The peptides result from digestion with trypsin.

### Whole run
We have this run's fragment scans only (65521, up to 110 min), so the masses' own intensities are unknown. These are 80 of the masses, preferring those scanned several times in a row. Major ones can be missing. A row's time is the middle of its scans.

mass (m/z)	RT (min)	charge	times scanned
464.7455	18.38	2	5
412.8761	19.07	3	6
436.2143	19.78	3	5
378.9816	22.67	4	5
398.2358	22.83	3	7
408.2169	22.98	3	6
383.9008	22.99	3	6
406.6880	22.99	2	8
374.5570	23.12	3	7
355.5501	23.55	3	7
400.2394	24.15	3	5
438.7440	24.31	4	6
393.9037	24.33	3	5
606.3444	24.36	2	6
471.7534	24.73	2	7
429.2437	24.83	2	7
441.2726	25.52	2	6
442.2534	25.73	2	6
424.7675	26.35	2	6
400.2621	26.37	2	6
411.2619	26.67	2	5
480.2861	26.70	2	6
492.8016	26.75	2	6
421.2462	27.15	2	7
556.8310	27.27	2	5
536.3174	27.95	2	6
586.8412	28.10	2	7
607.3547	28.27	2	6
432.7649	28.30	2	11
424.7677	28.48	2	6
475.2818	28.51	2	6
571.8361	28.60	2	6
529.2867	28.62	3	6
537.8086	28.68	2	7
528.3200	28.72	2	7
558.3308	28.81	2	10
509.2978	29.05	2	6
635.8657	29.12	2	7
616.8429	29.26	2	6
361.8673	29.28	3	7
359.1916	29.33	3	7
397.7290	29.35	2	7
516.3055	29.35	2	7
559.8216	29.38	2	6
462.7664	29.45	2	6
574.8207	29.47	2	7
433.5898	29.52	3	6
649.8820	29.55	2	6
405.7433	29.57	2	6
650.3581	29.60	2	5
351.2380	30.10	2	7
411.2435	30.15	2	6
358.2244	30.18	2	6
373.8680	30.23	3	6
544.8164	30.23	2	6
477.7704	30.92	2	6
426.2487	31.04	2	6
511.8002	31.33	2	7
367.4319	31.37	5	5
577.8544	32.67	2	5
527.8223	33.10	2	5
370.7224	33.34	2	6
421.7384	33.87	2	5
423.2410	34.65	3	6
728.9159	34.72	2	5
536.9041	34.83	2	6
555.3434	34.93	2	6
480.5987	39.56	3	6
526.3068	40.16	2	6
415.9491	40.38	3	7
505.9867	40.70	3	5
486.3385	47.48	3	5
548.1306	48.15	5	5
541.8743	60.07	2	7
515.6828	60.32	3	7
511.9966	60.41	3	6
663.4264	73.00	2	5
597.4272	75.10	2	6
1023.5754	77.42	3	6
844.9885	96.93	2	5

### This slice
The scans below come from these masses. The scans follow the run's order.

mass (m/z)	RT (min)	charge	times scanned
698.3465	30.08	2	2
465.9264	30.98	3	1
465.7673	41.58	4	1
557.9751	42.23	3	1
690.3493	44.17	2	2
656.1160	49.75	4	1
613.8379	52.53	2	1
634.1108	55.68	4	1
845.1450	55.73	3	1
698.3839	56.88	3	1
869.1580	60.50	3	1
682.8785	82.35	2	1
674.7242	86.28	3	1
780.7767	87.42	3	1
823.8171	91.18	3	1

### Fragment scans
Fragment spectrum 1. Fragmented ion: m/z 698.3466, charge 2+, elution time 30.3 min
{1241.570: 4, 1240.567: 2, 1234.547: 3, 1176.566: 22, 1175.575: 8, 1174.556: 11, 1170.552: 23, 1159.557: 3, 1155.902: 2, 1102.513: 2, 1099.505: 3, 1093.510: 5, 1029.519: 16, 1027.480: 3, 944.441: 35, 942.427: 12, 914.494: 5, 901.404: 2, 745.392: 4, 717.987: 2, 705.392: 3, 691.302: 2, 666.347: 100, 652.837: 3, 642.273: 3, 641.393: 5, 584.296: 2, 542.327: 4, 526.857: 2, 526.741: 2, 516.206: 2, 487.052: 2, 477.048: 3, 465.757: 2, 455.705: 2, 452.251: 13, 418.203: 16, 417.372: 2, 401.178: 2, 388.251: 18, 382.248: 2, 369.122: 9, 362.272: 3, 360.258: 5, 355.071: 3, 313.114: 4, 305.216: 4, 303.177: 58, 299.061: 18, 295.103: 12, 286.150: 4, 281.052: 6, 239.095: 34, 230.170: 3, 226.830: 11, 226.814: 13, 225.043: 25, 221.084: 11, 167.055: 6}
Peptide call: (+304.21)-M(+15.99)PGVSADDQR, strong
Ions assigned:
286.15: y2-NH3
303.18: y2
305.22: cleaved tag
401.18: y3-NH3
418.20: y3
452.25: b1
516.21: y4-NH3
542.33: b3-CH4SO
641.39: b4-CH4SO
666.35: p-CH4SO++
691.30: y6
705.39: b4
914.49: b7-CH4SO
944.44: y9
1029.52: b8-CH4SO
1093.51: b8

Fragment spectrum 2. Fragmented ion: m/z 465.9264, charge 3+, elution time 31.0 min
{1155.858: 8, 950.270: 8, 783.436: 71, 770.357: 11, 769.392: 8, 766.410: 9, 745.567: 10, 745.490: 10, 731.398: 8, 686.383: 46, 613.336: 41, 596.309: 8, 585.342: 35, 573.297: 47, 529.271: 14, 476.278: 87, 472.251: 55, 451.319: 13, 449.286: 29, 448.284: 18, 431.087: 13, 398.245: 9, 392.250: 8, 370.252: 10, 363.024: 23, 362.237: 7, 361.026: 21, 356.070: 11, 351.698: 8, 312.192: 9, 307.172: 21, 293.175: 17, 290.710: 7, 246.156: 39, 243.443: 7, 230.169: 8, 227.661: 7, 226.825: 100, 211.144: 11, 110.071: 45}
Peptide call: (+304.21)-GNHPLTPEAR, very strong
Ions assigned:
110.07: immonium H
211.14: int(PL)
246.16: y2
307.17: b3++
312.19: int(PLT)
362.24: b1
448.28: a2
472.25: y4
476.28: b2
573.30: y5
585.34: a3
596.31: b3-NH3
613.34: b3
686.38: y6
766.41: y7-NH3
783.44: y7

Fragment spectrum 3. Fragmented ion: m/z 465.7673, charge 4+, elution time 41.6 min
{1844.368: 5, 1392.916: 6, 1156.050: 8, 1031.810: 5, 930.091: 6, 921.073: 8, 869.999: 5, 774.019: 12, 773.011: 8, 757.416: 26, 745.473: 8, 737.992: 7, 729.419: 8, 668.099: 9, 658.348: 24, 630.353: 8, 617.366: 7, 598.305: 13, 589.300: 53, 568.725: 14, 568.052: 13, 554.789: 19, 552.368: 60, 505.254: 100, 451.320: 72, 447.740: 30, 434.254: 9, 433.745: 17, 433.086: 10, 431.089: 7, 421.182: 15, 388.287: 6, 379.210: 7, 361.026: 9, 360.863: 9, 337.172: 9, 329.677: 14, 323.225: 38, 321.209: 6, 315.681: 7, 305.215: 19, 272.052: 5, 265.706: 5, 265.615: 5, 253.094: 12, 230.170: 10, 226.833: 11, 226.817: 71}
Peptide call: (+304.21)-ESHVHDVSITK(+304.21), very strong
Ions assigned:
253.09: int(HD)
305.22: cleaved tag
329.68: b3++
337.17: b6+++
379.21: b4++
434.25: b1
447.74: b5++
451.32: y1
505.25: b6++
552.37: y2
554.79: b7++
589.30: b8-H2O++
598.31: b8++
630.35: a3
658.35: b3
729.42: a4
757.42: b4

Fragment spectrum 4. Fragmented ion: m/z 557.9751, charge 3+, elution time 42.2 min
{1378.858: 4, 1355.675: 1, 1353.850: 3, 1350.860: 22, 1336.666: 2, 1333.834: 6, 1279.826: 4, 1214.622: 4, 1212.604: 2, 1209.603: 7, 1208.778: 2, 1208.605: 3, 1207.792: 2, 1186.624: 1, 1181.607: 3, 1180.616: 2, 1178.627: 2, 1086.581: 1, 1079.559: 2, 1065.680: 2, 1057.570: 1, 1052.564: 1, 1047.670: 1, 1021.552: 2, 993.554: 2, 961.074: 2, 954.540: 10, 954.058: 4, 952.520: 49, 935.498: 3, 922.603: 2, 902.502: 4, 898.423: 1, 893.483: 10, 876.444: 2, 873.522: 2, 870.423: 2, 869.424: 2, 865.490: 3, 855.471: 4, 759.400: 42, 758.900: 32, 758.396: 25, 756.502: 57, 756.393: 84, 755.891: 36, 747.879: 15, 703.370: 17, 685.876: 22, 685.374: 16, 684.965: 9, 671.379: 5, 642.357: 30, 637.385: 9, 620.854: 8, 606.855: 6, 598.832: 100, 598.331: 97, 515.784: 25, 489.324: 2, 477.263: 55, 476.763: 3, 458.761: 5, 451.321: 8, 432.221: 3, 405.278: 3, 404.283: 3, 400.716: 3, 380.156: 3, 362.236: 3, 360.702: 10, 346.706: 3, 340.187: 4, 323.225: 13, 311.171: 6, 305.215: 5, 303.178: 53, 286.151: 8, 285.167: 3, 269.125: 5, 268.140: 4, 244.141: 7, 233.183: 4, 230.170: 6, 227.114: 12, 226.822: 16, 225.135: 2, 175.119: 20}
Peptide call: (+304.21)-GDSRPVNPLEQR, very strong
Ions assigned:
175.12: y1
244.14: int(SR)
285.17: y2-H2O
286.15: y2-NH3
303.18: y2
305.22: cleaved tag
311.17: int(PVN)
340.19: int(PLE)
360.70: b4++
362.24: b1
400.72: b5-NH3++
432.22: y3
458.76: b6++
476.76: y8++
477.26: b2
515.78: b7++
598.33: y10++
598.83: y10++ iso1
620.85: b9++
642.36: y5
685.37: b10++
685.88: b10++ iso1
703.37: b4-NH3
756.39: y6
855.47: y7
935.50: y8-NH3
952.52: y8
1178.63: y10-NH3

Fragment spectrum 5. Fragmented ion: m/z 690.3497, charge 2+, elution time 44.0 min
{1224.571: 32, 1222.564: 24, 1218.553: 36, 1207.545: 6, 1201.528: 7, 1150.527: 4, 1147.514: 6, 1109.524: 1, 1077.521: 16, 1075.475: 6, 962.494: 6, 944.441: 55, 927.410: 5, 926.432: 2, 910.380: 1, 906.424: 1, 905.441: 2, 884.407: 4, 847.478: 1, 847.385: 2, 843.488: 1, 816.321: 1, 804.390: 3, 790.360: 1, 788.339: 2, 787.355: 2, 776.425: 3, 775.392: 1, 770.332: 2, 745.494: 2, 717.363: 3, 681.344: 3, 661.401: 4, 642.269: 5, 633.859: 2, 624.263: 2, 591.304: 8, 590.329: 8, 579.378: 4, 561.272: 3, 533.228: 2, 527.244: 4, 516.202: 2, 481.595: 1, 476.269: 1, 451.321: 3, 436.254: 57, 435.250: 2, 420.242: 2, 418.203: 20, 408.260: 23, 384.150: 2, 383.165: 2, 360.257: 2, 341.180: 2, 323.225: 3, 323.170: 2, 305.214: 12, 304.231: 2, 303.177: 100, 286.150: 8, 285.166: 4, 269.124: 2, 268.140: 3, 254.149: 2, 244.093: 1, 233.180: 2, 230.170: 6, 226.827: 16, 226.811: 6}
Compared with scan 1, the neutral mass is about 15.99 Da lighter. Shared peaks include that scan's y2, y3 and y9. Shifted by that mass: that scan's b1 to 436.25, b8 to 1077.52.
Peptide call: (+304.21)-MPGVSADDQR, very strong
Ions assigned:
244.09: int(DQ)
254.15: int(PGV)
285.17: y2-H2O
286.15: y2-NH3
303.18: y2
305.21: cleaved tag
341.18: int(PGVS)
408.26: a1
418.20: y3
436.25: b1
516.20: y4-NH3
527.24: int(PGVSAD)
533.23: y4
590.33: b3
681.34: p-H2O++
776.43: b5
790.36: y7
847.39: y8
847.48: b6
926.43: y9-H2O
927.41: y9-NH3
944.44: y9
962.49: b7
1077.52: b8

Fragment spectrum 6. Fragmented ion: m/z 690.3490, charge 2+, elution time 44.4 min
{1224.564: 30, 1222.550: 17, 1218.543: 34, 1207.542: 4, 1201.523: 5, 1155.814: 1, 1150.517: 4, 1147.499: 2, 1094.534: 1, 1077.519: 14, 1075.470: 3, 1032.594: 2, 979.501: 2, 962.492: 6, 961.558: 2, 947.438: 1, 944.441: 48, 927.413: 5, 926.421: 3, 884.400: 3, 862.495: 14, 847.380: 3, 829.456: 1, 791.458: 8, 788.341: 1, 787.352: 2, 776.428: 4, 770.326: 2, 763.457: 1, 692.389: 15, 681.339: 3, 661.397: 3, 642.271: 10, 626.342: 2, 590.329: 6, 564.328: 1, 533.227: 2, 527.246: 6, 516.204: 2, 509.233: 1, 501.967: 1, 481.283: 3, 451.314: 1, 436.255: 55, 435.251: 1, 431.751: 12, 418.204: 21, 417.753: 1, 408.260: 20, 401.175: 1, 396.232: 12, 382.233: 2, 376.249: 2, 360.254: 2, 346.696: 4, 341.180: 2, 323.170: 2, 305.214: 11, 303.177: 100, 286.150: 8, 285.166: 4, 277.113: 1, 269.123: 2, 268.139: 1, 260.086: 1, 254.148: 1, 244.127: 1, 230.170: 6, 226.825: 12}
The same precursor as scan 5 and at about the same time. The peaks in common include that scan's b3, b5, b7, b8, y2, y3, y4 and y9.
Peptide call: (+304.21)-MPGVSADDQR, very strong
Ions assigned:
244.13: int(GVS)
254.15: int(PGV)
285.17: y2-H2O
286.15: y2-NH3
303.18: y2
305.21: cleaved tag
341.18: int(PGVS)
401.18: y3-NH3
408.26: a1
418.20: y3
436.26: b1
516.20: y4-NH3
527.25: int(PGVSAD)
533.23: y4
590.33: b3
681.34: p-H2O++
776.43: b5
829.46: b6-H2O
927.41: y9-NH3
944.44: y9
962.49: b7
1077.52: b8

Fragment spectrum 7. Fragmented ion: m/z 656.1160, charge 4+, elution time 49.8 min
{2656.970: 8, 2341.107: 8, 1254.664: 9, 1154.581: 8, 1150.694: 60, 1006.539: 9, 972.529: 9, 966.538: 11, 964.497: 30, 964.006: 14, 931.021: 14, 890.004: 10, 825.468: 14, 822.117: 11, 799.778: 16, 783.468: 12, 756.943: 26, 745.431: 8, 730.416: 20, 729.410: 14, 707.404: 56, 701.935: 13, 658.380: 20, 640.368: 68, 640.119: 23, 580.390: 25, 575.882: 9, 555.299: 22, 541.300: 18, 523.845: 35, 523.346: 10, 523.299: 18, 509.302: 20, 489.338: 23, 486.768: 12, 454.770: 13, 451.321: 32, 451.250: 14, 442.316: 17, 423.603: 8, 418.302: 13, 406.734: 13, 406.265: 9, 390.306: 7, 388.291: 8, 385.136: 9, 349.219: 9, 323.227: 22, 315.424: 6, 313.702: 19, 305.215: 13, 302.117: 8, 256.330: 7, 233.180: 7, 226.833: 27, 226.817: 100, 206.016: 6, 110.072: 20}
Peptide call: (+304.21)-LAHAM(+15.99)GAHVVAFTTSEAK(+304.21)R, strong
Ions assigned:
110.07: immonium H
305.22: cleaved tag
313.70: b3++
349.22: b4++
390.31: a1
418.30: b1
451.25: b6++
486.77: b7++
489.34: b2
555.30: b8++
640.12: p-CH4SO++++
640.37: p-CH4SO++++ iso1
707.40: y10++
756.94: y11++
825.47: y12++
972.53: b7

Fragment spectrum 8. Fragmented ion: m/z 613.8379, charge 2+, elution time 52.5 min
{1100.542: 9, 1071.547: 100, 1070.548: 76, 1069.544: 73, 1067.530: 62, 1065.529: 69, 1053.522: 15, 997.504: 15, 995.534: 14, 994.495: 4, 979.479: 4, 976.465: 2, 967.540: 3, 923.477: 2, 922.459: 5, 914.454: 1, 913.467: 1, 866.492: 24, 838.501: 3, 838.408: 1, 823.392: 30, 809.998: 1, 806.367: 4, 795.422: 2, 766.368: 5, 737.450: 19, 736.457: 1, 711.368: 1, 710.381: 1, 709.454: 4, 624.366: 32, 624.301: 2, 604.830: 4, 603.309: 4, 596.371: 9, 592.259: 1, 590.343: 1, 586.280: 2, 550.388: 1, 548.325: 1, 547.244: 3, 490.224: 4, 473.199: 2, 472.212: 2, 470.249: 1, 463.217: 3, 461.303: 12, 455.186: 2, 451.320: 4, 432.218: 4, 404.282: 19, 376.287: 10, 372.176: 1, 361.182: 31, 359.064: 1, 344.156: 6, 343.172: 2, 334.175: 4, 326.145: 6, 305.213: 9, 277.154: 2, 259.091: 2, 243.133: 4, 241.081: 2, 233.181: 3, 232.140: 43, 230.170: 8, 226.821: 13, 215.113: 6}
Peptide call: (+304.21)-VGYLEEGR, very strong
Ions assigned:
215.11: y2-NH3
232.14: y2
305.21: cleaved tag
334.18: int(GYL)
343.17: y3-H2O
344.16: y3-NH3
361.18: y3
372.18: int(LEE)
376.29: a1
404.28: b1
461.30: b2
463.22: int(GYLE)
472.21: y4-H2O
473.20: y4-NH3
490.22: y4
586.28: y5-NH3
596.37: a3
603.31: y5
604.83: p-H2O++
624.37: b3
709.45: a4
737.45: b4
766.37: y6
806.37: y7-NH3
823.39: y7
838.50: a5
866.49: b5
967.54: a6
995.53: b6
Apparently also in the isolation window: (+304.21)-FLDDQER [z=2] - y3 432.22, y4 547.24, b4 795.42, b5 923.48

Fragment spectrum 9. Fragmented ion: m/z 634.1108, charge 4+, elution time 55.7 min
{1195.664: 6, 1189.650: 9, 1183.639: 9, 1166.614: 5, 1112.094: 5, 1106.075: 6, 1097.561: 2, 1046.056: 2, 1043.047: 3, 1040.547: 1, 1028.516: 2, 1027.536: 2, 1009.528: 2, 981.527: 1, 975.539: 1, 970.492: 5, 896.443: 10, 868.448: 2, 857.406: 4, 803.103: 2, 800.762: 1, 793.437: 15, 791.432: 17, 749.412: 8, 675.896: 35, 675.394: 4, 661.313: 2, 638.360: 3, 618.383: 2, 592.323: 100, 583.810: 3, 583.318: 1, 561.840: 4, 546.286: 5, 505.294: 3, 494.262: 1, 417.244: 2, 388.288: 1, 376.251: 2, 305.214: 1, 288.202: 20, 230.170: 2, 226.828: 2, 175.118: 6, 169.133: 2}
Peptide call: (+304.21)-AEQGK(+304.21)LDPVIGRDEEIR, very strong
Ions assigned:
175.12: y1
288.20: y2
305.21: cleaved tag
376.25: b1
417.24: y3
494.26: y8++
505.29: b2
546.29: y4
561.84: b5++
583.32: y10-H2O++
583.81: y10-NH3++
592.32: y10++
618.38: b6++
638.36: int(PVIGRD)
661.31: y5
675.90: b7++
749.41: b15+++
857.41: y7-NH3
970.49: y8-NH3
1166.61: y10-NH3
1183.64: y10

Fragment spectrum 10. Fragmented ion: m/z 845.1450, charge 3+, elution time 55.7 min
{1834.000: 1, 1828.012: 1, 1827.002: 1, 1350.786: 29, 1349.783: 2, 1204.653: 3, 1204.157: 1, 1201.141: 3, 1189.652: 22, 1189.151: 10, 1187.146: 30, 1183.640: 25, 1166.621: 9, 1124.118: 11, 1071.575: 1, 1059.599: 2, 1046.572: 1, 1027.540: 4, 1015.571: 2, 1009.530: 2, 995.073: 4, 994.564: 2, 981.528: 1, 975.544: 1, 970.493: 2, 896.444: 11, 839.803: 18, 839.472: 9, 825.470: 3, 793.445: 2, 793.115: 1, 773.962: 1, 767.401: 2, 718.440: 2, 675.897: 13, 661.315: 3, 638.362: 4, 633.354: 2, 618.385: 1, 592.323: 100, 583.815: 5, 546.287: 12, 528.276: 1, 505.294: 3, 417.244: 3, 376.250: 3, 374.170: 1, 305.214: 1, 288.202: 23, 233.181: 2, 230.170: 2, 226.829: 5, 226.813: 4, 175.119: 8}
The same neutral mass as scan 9, in a different charge state and at about the same time. Recurring here: that scan's b7++, y1, y2, y3, y4, y5, y10 and y10++.
Peptide call: (+304.21)-AEQGK(+304.21)LDPVIGRDEEIR, very strong
Ions assigned:
175.12: y1
288.20: y2
305.21: cleaved tag
376.25: b1
417.24: y3
505.29: b2
528.28: y4-H2O
546.29: y4
583.82: y10-NH3++
592.32: y10++
618.39: b6++
633.35: b3
638.36: int(PVIGRD)
661.32: y5
675.90: b7++
718.44: int(GK(+304.21)LD)
773.96: b9++
839.47: p-NH3+++
839.80: p-NH3+++ iso1
970.49: y8-NH3
994.56: b13++
995.07: b13++ iso1
1166.62: y10-NH3
1183.64: y10
1350.79: b7

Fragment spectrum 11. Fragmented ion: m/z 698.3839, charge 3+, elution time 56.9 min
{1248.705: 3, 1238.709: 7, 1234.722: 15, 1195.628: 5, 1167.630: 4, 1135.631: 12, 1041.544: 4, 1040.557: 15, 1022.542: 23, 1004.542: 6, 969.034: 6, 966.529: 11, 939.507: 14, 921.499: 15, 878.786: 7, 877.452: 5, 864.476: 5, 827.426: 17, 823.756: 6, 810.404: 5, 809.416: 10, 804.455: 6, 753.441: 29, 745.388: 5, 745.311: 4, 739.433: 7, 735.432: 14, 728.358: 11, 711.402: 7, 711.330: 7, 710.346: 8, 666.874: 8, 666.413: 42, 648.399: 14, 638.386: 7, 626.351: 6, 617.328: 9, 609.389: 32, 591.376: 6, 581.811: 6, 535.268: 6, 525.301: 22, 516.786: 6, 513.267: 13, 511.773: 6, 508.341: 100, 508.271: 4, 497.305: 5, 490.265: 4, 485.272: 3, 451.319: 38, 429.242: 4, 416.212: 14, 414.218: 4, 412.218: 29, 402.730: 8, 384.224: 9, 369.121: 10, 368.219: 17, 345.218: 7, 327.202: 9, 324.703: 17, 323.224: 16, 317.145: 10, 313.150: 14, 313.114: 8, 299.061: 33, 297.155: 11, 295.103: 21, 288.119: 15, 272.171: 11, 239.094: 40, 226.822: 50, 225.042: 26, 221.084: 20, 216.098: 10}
Peptide call: VSQTPTNVLITGESGTGK(+304.21), very strong
Ions assigned:
216.10: int(SQ)
288.12: int(TGE)
297.16: b3-H2O
313.15: int(PTN)
317.15: int(SQT)
324.70: y4-H2O++
327.20: int(NVL)
368.22: y5-H2O++
412.22: int(PTNV)
416.21: b4
451.32: y1
485.27: a5
508.34: y2
511.77: y8-H2O++
513.27: b5
525.30: int(PTNVL)
591.38: y3-H2O
609.39: y3
638.39: int(PTNVLI)
648.40: y4-H2O
666.41: y4
710.35: b7-H2O
711.33: b7-NH3
728.36: b7
735.43: y5-H2O
753.44: y5
809.42: b8-H2O
810.40: b8-NH3
827.43: b8
864.48: y6-H2O
921.50: y7-H2O
939.51: y7
1022.54: y8-H2O
1040.56: y8
1135.63: y9-H2O
1248.71: y10-H2O

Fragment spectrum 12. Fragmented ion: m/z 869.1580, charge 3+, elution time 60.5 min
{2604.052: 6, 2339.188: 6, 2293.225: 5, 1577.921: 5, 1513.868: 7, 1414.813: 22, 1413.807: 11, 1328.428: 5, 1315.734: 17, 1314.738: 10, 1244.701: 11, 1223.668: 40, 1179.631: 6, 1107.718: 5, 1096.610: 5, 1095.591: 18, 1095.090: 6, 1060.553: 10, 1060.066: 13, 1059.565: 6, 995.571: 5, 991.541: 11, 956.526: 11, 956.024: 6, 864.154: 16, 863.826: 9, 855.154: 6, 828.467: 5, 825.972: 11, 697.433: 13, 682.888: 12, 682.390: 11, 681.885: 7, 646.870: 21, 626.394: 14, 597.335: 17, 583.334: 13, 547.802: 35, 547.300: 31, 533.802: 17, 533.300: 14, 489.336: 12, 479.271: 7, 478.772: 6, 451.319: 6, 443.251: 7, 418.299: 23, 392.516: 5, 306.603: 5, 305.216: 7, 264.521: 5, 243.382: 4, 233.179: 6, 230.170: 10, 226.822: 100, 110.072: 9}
Relative to scan 7, this peptide measures about 15.98 Da lighter. Recurring here: that scan's b1 and b2. Shifted by that mass, divided by the ion's charge: that scan's b6++ to 443.25, b7 to 956.53, b7++ to 478.77, b8++ to 547.30.
Peptide call: (+304.21)-LAHAMGAHVVAFTTSEAK(+304.21)R, very strong
Ions assigned:
110.07: immonium H
305.22: cleaved tag
418.30: b1
443.25: b6++
478.77: b7++
479.27: b7++ iso1
489.34: b2
547.30: b8++
547.80: b8++ iso1
626.39: b3
681.89: b11++
697.43: b4
828.47: b5
956.53: b7
995.57: y6
1314.74: y9
1413.81: y10

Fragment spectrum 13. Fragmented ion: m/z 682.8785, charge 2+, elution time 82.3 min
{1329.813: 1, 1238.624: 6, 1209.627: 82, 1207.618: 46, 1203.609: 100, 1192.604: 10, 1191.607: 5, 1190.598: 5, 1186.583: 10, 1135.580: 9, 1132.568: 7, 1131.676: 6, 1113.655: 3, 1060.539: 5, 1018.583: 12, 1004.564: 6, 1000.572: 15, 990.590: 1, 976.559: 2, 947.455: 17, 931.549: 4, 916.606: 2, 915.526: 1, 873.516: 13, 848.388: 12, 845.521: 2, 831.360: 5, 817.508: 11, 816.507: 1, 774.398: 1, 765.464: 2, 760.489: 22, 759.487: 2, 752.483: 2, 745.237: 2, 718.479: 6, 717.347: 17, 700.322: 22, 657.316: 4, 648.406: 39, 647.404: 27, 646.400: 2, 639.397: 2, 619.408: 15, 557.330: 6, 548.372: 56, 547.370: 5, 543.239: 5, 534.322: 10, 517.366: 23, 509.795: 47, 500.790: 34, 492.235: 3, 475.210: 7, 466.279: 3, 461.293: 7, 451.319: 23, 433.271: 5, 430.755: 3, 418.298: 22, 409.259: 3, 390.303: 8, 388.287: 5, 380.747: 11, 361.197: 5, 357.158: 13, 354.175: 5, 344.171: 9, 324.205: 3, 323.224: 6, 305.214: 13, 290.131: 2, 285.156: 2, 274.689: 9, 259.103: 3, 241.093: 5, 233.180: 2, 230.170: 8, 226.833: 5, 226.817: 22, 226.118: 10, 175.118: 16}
Peptide call: (+304.21)-LVMPQMWR, very strong
Ions assigned:
175.12: y1
305.21: cleaved tag
344.17: y2-NH3
357.16: int(MPQ)
361.20: y2
390.30: a1
418.30: b1
475.21: y3-NH3
492.24: y3
517.37: b2
543.24: int(PQMW)
648.41: b3
700.32: y5-NH3
717.35: y5
831.36: y6-NH3
845.52: a5
848.39: y6
873.52: b5
947.46: y7
976.56: a6
1004.56: b6
Apparently also in the isolation window: (+304.21)-QTLLGNSLVVVAPK(+304.21) [z=3] - y1 451.32, b2 534.32, y2 548.37, y3 619.41, b3 647.40, y4 718.48, b4 760.49, b5 817.51, b6 931.55, b7 1018.58

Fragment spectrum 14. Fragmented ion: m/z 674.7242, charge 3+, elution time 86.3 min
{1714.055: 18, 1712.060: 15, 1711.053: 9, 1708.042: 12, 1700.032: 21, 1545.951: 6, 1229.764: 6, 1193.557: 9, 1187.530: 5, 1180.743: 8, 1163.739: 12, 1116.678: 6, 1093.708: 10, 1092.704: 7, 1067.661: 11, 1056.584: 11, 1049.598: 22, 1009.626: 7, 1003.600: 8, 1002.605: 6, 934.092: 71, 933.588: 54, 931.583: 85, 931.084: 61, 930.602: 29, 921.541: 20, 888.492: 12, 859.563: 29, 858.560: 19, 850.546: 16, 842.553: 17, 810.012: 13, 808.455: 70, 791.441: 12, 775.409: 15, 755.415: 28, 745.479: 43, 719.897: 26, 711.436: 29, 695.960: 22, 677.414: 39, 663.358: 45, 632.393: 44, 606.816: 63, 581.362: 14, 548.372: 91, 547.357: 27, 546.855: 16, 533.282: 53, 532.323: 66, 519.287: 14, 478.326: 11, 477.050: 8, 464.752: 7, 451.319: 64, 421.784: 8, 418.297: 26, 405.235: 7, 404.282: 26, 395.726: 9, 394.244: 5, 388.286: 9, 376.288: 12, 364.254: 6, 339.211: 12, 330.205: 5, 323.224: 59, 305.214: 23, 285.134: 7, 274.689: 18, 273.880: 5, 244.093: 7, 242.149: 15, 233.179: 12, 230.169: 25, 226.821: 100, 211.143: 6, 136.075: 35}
Peptide call: (+304.21)-TIGTMLQYVYPK(+304.21), very strong
Ions assigned:
136.08: immonium Y
274.69: y2++
305.21: cleaved tag
451.32: y1
548.37: y2
677.41: b4
711.44: y3
808.46: b5
921.54: b6
1049.60: b7

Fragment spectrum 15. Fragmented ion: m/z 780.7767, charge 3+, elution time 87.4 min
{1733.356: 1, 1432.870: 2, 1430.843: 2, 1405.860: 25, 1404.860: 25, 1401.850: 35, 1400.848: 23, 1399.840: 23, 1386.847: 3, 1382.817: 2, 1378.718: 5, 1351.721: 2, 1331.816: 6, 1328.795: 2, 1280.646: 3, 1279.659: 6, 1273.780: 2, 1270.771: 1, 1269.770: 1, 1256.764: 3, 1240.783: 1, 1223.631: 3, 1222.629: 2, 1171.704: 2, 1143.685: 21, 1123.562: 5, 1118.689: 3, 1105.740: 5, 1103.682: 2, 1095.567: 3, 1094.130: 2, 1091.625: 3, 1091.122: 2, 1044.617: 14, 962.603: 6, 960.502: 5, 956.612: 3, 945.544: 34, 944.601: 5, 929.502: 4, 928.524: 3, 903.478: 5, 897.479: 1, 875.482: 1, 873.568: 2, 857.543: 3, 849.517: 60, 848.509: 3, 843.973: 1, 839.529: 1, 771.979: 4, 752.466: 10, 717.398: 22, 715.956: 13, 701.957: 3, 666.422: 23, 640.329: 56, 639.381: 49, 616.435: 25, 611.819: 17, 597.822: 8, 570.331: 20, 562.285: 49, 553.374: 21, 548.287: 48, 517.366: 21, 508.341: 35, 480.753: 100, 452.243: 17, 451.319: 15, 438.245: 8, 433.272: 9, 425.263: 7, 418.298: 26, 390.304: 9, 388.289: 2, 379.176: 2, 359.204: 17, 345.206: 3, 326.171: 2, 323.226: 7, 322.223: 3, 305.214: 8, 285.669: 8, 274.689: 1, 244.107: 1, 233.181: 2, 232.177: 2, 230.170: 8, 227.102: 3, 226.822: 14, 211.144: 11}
Peptide call: (+304.21)-QHFWGYVGVLPIMGK(+304.21), very strong
Ions assigned:
211.14: int(LP)
244.11: int(WG)
285.67: b2++
305.21: cleaved tag
359.20: b3++
425.26: y5++
433.27: b1
451.32: y1
452.24: b4++
480.75: b5++
508.34: y2
562.29: b6++
570.33: b2
611.82: b7++
639.38: y3
640.33: b8++
717.40: b3
752.47: y4
849.52: y5
875.48: a4
903.48: b4
960.50: b5
962.60: y6
1095.57: a6
1118.69: y8
1123.56: b6
1222.63: b7
1223.63: b7 iso1
1279.66: b8
1378.72: b9

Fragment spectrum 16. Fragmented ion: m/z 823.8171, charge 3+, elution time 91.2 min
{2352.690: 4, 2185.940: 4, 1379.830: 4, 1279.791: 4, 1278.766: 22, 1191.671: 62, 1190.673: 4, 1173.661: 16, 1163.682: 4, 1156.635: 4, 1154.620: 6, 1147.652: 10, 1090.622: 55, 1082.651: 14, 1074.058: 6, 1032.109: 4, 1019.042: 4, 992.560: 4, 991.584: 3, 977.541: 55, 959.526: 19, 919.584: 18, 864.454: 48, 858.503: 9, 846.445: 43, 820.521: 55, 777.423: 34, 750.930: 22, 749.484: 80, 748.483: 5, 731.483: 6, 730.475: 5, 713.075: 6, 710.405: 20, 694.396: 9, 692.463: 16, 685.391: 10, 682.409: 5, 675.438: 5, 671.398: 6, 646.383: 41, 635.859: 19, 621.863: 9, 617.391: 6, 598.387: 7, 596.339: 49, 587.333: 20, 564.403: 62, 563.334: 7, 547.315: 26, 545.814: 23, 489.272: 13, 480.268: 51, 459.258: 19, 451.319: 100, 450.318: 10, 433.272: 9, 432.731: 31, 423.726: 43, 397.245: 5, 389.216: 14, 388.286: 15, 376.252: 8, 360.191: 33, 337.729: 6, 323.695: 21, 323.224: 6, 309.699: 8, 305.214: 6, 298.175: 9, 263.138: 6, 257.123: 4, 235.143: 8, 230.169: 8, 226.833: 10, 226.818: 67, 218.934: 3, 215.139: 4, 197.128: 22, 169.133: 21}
Peptide call: (+304.21)-QNVMSLLTPVYVAGQLK(+304.21), very strong
Ions assigned:
169.13: int(PV-CO)
197.13: int(PV)
215.14: int(LT)
235.14: int(VY-CO)
257.12: int(AGQ)
263.14: int(VY)
298.18: int(TPV)
305.21: cleaved tag
360.19: int(PVY)
433.27: b1
451.32: y1
459.26: int(PVYV)
547.32: b2
564.40: y2
646.38: b3
675.44: y3-NH3
692.46: y3
749.48: y4
777.42: b4
820.52: y5
846.45: b5-H2O
864.45: b5
919.58: y6
959.53: b6-H2O
977.54: b6
1082.65: y7
1090.62: b7
1163.68: a8
1173.66: b8-H2O
1191.67: b8
1278.77: y9
1379.83: y10

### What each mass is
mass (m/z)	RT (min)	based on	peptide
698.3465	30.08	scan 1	(+304.21)-M(+15.99)PGVSADDQR
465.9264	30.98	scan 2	(+304.21)-GNHPLTPEAR
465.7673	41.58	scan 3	(+304.21)-ESHVHDVSITK(+304.21)
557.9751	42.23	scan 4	(+304.21)-GDSRPVNPLEQR
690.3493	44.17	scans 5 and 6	(+304.21)-MPGVSADDQR
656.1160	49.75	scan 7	(+304.21)-LAHAM(+15.99)GAHVVAFTTSEAK(+304.21)R
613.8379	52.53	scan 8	(+304.21)-VGYLEEGR
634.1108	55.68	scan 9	(+304.21)-AEQGK(+304.21)LDPVIGRDEEIR
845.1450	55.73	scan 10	(+304.21)-AEQGK(+304.21)LDPVIGRDEEIR
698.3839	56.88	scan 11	VSQTPTNVLITGESGTGK(+304.21)
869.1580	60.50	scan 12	(+304.21)-LAHAMGAHVVAFTTSEAK(+304.21)R
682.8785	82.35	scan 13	(+304.21)-LVMPQMWR
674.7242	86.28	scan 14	(+304.21)-TIGTMLQYVYPK(+304.21)
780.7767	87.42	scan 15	(+304.21)-QHFWGYVGVLPIMGK(+304.21)
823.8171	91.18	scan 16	(+304.21)-QNVMSLLTPVYVAGQLK(+304.21)